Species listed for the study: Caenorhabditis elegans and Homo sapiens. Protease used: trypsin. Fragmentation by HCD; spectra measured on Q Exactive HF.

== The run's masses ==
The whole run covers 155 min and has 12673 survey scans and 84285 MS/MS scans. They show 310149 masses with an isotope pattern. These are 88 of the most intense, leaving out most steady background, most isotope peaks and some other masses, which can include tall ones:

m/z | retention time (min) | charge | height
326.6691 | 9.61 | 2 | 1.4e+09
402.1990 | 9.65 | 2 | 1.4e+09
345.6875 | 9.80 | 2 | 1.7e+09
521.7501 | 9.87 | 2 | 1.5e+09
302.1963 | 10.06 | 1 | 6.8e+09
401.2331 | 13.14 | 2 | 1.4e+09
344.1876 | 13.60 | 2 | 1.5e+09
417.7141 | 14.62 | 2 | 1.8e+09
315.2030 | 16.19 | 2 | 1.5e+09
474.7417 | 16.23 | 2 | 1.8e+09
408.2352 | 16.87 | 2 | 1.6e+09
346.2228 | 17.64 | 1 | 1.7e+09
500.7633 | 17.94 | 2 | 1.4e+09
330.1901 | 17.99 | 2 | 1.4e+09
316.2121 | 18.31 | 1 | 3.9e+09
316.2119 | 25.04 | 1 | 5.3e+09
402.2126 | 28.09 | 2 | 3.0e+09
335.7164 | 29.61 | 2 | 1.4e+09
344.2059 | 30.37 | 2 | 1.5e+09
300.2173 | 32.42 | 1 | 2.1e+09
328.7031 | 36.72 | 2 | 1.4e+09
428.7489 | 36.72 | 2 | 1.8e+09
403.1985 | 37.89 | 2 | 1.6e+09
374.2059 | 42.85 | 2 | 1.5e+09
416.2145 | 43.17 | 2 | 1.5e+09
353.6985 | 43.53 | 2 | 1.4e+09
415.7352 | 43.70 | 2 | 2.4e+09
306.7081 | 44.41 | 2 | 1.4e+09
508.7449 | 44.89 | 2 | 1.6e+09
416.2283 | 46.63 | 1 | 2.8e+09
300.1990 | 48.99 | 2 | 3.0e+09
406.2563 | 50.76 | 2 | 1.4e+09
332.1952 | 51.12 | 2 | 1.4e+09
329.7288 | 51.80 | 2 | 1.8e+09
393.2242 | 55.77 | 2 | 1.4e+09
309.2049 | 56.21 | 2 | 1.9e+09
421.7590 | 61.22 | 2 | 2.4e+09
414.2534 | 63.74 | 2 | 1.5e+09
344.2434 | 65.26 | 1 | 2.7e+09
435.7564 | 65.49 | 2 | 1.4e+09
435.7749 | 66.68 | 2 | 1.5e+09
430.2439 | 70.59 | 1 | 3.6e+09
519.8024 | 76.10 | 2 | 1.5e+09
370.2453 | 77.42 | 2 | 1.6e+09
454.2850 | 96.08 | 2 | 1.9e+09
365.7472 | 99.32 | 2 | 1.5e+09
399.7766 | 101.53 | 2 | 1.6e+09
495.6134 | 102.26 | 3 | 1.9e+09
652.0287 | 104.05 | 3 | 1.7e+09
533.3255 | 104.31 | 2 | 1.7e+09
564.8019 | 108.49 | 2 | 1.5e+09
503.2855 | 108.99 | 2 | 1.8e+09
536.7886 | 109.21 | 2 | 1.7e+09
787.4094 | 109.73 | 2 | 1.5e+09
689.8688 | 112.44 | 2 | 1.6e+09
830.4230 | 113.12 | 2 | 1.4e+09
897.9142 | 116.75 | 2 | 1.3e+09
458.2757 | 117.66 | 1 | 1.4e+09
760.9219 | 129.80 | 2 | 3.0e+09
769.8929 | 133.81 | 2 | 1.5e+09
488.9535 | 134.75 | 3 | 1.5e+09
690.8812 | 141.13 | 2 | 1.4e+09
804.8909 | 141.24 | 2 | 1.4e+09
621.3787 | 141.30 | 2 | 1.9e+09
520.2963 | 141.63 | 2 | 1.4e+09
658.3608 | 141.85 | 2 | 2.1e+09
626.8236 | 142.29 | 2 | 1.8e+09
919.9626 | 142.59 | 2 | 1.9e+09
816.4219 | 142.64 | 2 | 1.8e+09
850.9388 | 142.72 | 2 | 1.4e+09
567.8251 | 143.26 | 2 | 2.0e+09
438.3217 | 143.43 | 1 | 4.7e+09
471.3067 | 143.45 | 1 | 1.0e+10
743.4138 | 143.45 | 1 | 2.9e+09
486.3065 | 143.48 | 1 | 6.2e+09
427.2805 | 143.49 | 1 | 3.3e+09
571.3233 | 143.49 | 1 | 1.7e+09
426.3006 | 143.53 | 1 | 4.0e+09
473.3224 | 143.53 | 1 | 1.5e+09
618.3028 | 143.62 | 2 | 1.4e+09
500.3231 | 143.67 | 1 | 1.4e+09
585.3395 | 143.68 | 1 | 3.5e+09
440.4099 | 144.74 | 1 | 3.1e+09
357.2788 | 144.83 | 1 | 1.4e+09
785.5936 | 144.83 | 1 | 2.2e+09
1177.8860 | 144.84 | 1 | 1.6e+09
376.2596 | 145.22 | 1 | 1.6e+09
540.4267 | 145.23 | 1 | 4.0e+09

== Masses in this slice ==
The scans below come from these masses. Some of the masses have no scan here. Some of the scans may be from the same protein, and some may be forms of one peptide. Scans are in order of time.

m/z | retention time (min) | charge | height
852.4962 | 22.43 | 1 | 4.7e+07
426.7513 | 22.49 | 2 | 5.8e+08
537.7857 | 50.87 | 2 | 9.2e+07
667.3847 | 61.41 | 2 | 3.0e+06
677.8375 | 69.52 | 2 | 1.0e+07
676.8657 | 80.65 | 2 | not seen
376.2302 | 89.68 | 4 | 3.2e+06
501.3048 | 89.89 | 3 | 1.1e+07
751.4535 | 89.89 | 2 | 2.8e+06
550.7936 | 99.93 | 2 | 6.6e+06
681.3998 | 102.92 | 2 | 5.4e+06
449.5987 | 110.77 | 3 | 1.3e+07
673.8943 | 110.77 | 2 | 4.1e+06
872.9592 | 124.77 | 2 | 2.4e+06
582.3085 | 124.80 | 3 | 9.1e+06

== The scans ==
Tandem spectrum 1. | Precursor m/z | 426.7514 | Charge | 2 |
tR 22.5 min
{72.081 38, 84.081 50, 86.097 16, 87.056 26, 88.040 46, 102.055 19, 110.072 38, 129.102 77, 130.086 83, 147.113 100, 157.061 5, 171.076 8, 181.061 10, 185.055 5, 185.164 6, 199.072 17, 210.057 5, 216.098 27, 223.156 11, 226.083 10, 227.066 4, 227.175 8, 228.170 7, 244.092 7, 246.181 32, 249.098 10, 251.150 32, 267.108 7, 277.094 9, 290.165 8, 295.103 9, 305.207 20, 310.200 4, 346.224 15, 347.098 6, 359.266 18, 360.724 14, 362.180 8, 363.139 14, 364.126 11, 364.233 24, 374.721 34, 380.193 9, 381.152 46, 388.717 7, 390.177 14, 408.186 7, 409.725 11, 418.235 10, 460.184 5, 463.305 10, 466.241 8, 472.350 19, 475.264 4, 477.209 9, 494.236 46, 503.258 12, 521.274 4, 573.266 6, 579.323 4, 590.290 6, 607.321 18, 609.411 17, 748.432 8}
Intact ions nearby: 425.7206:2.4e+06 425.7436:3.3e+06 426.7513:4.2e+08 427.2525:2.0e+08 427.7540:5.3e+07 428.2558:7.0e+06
Call: NEHLIVK (prob. 99%)
Protein: Small ribosomal subunit protein uS10 (rps-20, Q8WQA8)
Annotation: V immonium at 72.081, K-NH3 immonium at 84.081, L/I immonium at 86.097, a1 at 87.056, E immonium at 102.055, H immonium at 110.072, y1-H2O at 129.102, y1-NH3 at 130.086, y1 at 147.113, a2 at 216.098, HL-CO internal at 223.156, b2-H2O at 226.083, b2-NH3 at 227.066, LI internal at 227.175, y2-H2O at 228.170, b2 at 244.092, y2 at 246.181, EH-H2O internal at 249.098, HL internal at 251.150, EH internal at 267.108, y5++ at 305.207, y3 at 359.266, y6-H2O++ at 360.724, EHL-H2O internal at 362.180, b3-H2O at 363.139, b3-NH3 at 364.126, HLI internal at 364.233, EHL internal at 380.193, b3 at 381.152, precursor-NH3++ at 418.235, HLIV internal at 463.305, a4 at 466.241, y4 at 472.350, b4-NH3 at 477.209, b4 at 494.236, a5 at 579.323, b5-NH3 at 590.290, b5 at 607.321, y5 at 609.411

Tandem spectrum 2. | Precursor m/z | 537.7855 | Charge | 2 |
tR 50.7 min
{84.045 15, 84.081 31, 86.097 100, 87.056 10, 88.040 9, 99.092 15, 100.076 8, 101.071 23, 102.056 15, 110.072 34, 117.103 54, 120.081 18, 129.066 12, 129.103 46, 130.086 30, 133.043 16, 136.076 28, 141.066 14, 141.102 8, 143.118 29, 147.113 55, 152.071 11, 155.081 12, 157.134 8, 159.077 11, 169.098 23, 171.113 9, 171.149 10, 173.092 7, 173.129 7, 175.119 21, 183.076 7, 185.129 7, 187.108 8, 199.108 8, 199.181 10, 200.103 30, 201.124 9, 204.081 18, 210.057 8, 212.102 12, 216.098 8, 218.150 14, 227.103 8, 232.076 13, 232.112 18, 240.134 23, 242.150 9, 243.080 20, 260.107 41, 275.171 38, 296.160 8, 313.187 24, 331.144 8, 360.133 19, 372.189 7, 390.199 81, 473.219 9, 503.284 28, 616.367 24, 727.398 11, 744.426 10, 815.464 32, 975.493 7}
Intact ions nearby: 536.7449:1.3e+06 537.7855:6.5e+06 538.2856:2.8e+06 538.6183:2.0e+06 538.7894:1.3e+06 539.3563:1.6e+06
Call: VC[+57.0215]AQLIDGAK (prob. 99%)
Protein: Small ribosomal subunit protein uS10 (rps-20, Q8WQA8)
Annotation: Q-NH3 immonium at 84.045, K-NH3 immonium at 84.081, L/I immonium at 86.097, D immonium at 88.040, Q immonium at 101.071, GA internal at 129.066, y1-H2O at 129.103, y1-NH3 at 130.086, C(cam) immonium at 133.043, y1 at 147.113, AQ internal at 200.103, y2-NH3 at 201.124, C[+57.0215]A-CO internal at 204.081, y2 at 218.150, C[+57.0215]A internal at 232.076, a2 at 232.112, QL internal at 242.150, b2 at 260.107, y3 at 275.171, AQL internal at 313.187, b3 at 331.144, C[+57.0215]AQ internal at 360.133, y4-H2O at 372.189, y4 at 390.199, C[+57.0215]AQL internal at 473.219, y5 at 503.284, y6 at 616.367, y7-NH3 at 727.398, y7 at 744.426, y8 at 815.464, y9 at 975.493

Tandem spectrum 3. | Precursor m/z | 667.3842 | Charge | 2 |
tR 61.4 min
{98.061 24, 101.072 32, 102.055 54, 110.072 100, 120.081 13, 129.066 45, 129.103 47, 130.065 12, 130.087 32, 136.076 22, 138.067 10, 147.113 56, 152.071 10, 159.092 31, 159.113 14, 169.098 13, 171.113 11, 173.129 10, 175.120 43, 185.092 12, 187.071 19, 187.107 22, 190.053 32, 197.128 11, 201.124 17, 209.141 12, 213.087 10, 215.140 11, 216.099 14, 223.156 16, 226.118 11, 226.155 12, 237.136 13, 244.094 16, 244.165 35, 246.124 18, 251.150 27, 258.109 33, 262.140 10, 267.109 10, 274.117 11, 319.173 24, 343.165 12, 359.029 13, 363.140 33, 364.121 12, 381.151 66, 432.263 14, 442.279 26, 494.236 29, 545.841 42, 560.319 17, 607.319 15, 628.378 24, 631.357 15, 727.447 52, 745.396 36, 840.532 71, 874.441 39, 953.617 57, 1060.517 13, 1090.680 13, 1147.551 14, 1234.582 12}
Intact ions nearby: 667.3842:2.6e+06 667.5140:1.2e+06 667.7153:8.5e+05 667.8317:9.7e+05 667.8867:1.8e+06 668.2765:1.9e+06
Against scan 1, the neutral mass is about 481.27 Da heavier. Shared peaks include that scan's b2, b3, b4 and b5. Shifted by that mass: scan 1's y1 to 628.378 (y5 here), y2 to 727.447 (y6 here), y3 to 840.532 (y7 here), y4 to 953.617 (y8 here), y5 to 1090.680 (y9 here).
Call: NEHLIVK[+58.0055]GPIR (prob. 75%)
Protein: Small ribosomal subunit protein uS10 (rps-20, Q8WQA8), if the peptide is right
Annotation: E immonium at 102.055, H immonium at 110.072, y1 at 175.120, a2 at 216.099, b2 at 244.094, b3-H2O at 363.140, b3-NH3 at 364.121, b3 at 381.151, y4 at 442.279, b4 at 494.236, y9++ at 545.841, b5 at 607.319, y5 at 628.378, y6 at 727.447, y7 at 840.532, y8 at 953.617, y9 at 1090.680

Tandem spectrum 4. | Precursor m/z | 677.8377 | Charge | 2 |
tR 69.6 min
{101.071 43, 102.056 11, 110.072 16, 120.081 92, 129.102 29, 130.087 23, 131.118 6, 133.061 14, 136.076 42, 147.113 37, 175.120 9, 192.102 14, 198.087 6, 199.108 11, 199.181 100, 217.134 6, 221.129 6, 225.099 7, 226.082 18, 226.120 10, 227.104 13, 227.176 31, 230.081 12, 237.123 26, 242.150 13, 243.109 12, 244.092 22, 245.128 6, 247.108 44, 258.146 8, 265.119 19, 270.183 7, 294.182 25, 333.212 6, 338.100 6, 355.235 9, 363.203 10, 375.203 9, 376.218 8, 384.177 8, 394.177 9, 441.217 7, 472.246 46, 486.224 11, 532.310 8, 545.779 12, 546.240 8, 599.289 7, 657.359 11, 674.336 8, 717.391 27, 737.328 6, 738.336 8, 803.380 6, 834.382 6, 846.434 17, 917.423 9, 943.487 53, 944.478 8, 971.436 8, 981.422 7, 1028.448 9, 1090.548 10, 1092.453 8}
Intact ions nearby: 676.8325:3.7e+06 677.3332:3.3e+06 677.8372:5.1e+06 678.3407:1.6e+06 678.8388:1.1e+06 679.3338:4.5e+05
Call: YTFPEGQGAASVK (prob. 99%)
Protein: a variant or close relative of Major sperm protein (CELE_F21H7.5, O45386)
Annotation: Q immonium at 101.071, E immonium at 102.056, F immonium at 120.081, y1-H2O at 129.102, y1-NH3 at 130.087, Y immonium at 136.076, y1 at 147.113, PE-CO internal at 199.108, FP-CO internal at 217.134, PE internal at 227.104, a2 at 237.123, GQG internal at 243.109, FP internal at 245.128, b2-H2O at 247.108, y6-NH3++ at 258.146, b2 at 265.119, y3 at 333.212, b3-H2O at 394.177, y10++ at 472.246, y6 at 532.310, y11++ at 545.779, y8 at 717.391, y9 at 846.434, y10 at 943.487, y11 at 1090.548

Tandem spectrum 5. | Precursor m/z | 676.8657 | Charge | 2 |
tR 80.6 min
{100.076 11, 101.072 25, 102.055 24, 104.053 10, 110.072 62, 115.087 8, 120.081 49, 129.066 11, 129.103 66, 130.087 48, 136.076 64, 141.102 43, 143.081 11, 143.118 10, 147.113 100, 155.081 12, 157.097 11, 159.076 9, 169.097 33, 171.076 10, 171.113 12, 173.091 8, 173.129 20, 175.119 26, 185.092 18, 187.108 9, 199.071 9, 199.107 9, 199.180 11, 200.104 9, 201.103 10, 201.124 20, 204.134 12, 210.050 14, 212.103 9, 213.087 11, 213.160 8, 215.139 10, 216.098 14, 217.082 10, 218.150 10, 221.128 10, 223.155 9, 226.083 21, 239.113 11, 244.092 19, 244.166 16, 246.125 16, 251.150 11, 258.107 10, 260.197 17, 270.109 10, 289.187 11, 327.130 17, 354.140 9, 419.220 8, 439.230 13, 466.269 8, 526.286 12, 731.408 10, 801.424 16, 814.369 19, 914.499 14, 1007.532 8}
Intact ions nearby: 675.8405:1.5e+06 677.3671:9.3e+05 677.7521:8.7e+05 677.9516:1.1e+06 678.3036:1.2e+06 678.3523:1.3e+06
Call: LSTHLYSQYLK (prob. 99%)
Protein: Peroxisomal Membrane Protein related (pmp-2, Q18598)
Annotation: Q immonium at 101.072, H immonium at 110.072, y1-H2O at 129.103, y1-NH3 at 130.087, Y immonium at 136.076, y1 at 147.113, a2 at 173.129, b2 at 201.124, y2 at 260.197, b4 at 439.230, y8++ at 526.286, y7 at 914.499

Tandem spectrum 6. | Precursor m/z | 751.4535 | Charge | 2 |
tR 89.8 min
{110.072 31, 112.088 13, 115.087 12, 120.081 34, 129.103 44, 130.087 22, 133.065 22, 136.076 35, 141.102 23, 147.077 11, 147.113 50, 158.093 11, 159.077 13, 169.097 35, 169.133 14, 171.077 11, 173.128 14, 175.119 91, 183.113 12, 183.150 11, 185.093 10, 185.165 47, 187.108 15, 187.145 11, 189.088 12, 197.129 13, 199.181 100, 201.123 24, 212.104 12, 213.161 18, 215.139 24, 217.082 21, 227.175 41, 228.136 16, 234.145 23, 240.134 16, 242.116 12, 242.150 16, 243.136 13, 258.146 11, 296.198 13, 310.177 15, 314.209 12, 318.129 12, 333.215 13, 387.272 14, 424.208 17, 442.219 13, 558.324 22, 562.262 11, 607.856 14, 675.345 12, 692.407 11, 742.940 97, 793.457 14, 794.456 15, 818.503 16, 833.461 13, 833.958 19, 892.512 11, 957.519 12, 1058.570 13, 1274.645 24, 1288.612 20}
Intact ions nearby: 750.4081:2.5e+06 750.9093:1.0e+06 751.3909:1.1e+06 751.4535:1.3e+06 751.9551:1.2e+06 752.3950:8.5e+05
Call: RLINLHAPAEVLR (prob. 90%)
Protein: Small ribosomal subunit protein uS10 (rps-20, Q8WQA8)
Annotation: H immonium at 110.072, R-NH3 immonium at 112.088, y1-NH3 at 158.093, y1 at 175.119, APA internal at 240.134, y3 at 387.272, b10++ at 558.324, b11++ at 607.856, precursor-NH3++ at 742.940, b7 at 818.503, y8 at 892.512

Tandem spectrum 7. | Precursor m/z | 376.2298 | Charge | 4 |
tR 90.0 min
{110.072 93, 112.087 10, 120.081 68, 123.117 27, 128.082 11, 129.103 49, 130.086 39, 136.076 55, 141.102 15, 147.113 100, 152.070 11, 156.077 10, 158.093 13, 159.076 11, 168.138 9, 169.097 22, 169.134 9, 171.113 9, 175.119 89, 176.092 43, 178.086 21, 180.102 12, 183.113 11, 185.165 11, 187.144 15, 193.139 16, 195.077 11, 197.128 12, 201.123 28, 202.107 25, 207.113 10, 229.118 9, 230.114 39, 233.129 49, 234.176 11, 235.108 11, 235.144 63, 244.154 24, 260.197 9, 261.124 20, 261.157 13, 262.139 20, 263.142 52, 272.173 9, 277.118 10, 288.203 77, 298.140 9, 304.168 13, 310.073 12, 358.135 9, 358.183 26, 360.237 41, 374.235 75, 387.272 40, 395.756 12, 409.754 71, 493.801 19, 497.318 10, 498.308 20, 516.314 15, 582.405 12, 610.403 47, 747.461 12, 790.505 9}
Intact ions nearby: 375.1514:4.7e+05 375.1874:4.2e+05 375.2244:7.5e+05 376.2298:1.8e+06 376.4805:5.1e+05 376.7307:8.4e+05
Call: RLINLHAPAEVLR (prob. 99%)
Protein: Small ribosomal subunit protein uS10 (rps-20, Q8WQA8)
Annotation: H immonium at 110.072, R-NH3 immonium at 112.087, y1-NH3 at 158.093, y1 at 175.119, y2 at 288.203, PAE internal at 298.140, b6++ at 374.235, y3 at 387.272, b7++ at 409.754, b9++ at 493.801, b4 at 497.318, y4-H2O at 498.308, y4 at 516.314, a5 at 582.405, b5 at 610.403, b6 at 747.461

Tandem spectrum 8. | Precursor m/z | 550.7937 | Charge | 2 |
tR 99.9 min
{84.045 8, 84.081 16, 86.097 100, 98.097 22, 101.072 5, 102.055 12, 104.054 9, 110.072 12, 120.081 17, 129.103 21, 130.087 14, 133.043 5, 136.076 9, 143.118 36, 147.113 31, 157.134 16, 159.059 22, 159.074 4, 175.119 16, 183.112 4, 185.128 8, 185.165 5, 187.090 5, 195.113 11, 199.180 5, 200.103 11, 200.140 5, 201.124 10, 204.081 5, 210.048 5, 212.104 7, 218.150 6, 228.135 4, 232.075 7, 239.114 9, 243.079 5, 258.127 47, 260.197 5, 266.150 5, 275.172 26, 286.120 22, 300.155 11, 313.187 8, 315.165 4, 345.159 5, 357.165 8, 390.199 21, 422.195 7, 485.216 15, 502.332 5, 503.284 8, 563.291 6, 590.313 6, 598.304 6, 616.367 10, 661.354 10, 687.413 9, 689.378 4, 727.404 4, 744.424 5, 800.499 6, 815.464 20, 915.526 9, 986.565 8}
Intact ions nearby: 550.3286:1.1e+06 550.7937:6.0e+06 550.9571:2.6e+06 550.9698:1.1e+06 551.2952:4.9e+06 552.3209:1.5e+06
Relative to scan 2, the neutral mass is about 26.02 Da heavier. The peaks in common include that scan's y1, y2, y3, y4, y5, y6, y7 and y8. Shifted by that mass: that scan's b2 to 286.120.
Call: [+26.0157]-VC[+57.0215]AQLIDGAK (prob. 90%)
Protein: Small ribosomal subunit protein uS10 (rps-20, Q8WQA8)
Annotation: Q-NH3 immonium at 84.045, K-NH3 immonium at 84.081, L/I immonium at 86.097, a1 at 98.097, Q immonium at 101.072, y1-H2O at 129.103, y1-NH3 at 130.087, C(cam) immonium at 133.043, y1 at 147.113, AQ internal at 200.103, y2-H2O at 200.140, y2-NH3 at 201.124, C[+57.0215]A-CO internal at 204.081, y2 at 218.150, C[+57.0215]A internal at 232.075, a2 at 258.127, y3 at 275.172, b2 at 286.120, AQL internal at 313.187, y4 at 390.199, b4 at 485.216, y5 at 503.284, b5 at 598.304, y6 at 616.367, y7-NH3 at 727.404, y7 at 744.424, y8 at 815.464

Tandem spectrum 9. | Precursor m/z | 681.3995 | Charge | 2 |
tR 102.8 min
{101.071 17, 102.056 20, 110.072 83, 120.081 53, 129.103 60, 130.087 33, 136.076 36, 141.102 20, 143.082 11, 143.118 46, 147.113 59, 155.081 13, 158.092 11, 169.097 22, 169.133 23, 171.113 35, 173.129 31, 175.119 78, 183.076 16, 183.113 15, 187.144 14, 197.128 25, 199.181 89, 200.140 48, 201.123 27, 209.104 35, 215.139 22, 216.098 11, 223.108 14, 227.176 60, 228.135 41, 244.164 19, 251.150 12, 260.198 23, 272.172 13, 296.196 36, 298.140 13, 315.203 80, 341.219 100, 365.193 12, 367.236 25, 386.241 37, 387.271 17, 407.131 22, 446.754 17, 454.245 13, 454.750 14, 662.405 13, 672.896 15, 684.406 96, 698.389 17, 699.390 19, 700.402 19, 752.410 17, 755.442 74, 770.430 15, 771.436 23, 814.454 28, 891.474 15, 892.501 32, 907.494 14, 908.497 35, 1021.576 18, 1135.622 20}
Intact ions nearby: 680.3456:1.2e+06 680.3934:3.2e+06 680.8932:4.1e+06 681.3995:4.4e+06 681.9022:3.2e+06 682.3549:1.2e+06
Call: LINLH[+15.9949]APAEVLR (prob. 45%); alternatively LINLHAP[+15.9949]AEVLR (prob. 30%)
Protein: Small ribosomal subunit protein uS10 (rps-20, Q8WQA8), if the peptide is right
Annotation for the first candidate: E immonium at 102.056, H immonium at 110.072, y1-NH3 at 158.092, y1 at 175.119, a2 at 199.181, b2 at 227.176, PAE internal at 298.140, b3 at 341.219, y3 at 387.271, y8++ at 454.750, y6 at 684.406, y7 at 755.442, y8-NH3 at 891.474, y8 at 908.497, y9 at 1021.576, y10 at 1135.622

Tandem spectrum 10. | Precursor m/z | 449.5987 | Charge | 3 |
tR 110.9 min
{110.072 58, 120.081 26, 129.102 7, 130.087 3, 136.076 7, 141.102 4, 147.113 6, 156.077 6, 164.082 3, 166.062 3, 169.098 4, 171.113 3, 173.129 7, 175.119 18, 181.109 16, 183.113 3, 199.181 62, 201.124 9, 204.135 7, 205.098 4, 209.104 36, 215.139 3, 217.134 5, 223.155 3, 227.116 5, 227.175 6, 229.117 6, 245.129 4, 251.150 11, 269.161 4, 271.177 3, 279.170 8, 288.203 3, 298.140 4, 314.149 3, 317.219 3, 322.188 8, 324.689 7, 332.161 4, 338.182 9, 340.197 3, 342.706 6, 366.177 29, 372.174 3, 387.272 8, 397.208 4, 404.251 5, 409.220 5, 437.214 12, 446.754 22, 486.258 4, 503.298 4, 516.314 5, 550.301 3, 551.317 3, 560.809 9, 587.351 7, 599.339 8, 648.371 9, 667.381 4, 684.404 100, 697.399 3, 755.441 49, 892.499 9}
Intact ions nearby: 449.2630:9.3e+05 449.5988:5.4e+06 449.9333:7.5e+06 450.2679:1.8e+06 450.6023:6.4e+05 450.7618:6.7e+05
Compared with scan 7, the neutral mass is about 155.12 Da lighter. Recurring here: that scan's y1, y2, y3 and y4.
Call: LIN[+0.9840]LHAPAEVLR (prob. 99%)
Protein: Small ribosomal subunit protein uS10 (rps-20, Q8WQA8)
Annotation: H immonium at 110.072, AP-CO internal at 141.102, AP internal at 169.098, y1 at 175.119, HA-CO internal at 181.109, a2 at 199.181, IN[+0.9840]-CO internal at 201.124, HA internal at 209.104, LH-CO internal at 223.155, b2 at 227.175, IN[+0.9840] internal at 229.117, LH internal at 251.150, y2-NH3 at 271.177, y2 at 288.203, PAE internal at 298.140, LHA internal at 322.188, y6++ at 342.706, N[+0.9840]LH internal at 366.177, y3 at 387.272, PAEV internal at 397.208, N[+0.9840]LHA internal at 437.214, y8++ at 446.754, y9++ at 503.298, y4 at 516.314, y10++ at 560.809, y5 at 587.351, y6-NH3 at 667.381, y6 at 684.404, y7 at 755.441, y8 at 892.499

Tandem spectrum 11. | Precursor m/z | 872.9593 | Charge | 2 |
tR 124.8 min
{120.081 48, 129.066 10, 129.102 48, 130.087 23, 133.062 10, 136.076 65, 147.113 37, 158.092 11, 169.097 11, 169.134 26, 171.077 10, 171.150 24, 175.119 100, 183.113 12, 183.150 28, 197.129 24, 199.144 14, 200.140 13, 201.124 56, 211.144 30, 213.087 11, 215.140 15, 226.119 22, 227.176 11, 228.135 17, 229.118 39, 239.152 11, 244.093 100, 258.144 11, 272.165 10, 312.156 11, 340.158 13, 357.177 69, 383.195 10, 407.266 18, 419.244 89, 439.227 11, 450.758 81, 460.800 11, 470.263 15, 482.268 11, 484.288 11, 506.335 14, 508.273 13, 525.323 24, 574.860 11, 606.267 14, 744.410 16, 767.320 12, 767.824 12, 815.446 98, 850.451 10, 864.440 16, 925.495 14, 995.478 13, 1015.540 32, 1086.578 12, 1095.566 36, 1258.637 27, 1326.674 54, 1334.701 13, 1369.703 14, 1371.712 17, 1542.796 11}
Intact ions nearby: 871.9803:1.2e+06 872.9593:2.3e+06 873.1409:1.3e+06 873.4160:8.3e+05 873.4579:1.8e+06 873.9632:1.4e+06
Call: DQIIYPDRPLDMIR (prob. 99%)
Protein: Peroxisomal Membrane Protein related (pmp-2, Q18598)
Annotation: Y immonium at 136.076, y1-NH3 at 158.092, y1 at 175.119, PL-CO internal at 183.150, LD-CO internal at 201.124, PL internal at 211.144, PD internal at 213.087, II internal at 227.176, LD internal at 229.118, b2 at 244.093, b3 at 357.177, y3 at 419.244, y7++ at 450.758, b4 at 470.263, y8++ at 508.273, y6 at 744.410, y13++ at 815.446, precursor-NH3++ at 864.440, y8 at 1015.540, y9-NH3 at 1095.566, y10-NH3 at 1258.637, b11 at 1326.674, y11-NH3 at 1371.712

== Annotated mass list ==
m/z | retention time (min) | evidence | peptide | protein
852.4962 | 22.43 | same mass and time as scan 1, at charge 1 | NEHLIVK | rps-20
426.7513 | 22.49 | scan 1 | NEHLIVK | rps-20
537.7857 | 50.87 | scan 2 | VC[+57.0215]AQLIDGAK | rps-20
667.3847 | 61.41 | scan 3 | NEHLIVK[+58.0055]GPIR (uncertain) | rps-20, if the peptide is right
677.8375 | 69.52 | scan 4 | YTFPEGQGAASVK | a variant or close relative of Major sperm protein (O45386)
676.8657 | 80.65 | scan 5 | LSTHLYSQYLK | pmp-2
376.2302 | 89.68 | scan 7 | RLINLHAPAEVLR | rps-20
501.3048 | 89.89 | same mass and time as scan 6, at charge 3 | RLINLHAPAEVLR | rps-20
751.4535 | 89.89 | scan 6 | RLINLHAPAEVLR | rps-20
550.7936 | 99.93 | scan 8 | [+26.0157]-VC[+57.0215]AQLIDGAK | rps-20
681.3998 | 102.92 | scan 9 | LINLH[+15.9949]APAEVLR (only a guess) | rps-20, if the peptide is right
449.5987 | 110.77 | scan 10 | LIN[+0.9840]LHAPAEVLR | rps-20
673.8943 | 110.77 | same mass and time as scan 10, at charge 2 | LIN[+0.9840]LHAPAEVLR | rps-20
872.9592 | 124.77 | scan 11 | DQIIYPDRPLDMIR | pmp-2
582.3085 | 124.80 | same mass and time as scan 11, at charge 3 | DQIIYPDRPLDMIR | pmp-2

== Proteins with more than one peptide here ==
- Scans 1, 2, 6, 7, 8 and 10: 4 peptides of Small ribosomal subunit protein uS10 (rps-20, Q8WQA8). These scans cover residues 34-50 and 86-98 of its 117 residues. Scans 3 and 9 may belong here too.
- Scans 5 and 11: 2 peptides of Peroxisomal Membrane Protein related (pmp-2, Q18598). These scans cover residues 161-171 and 523-536 of its 661 residues.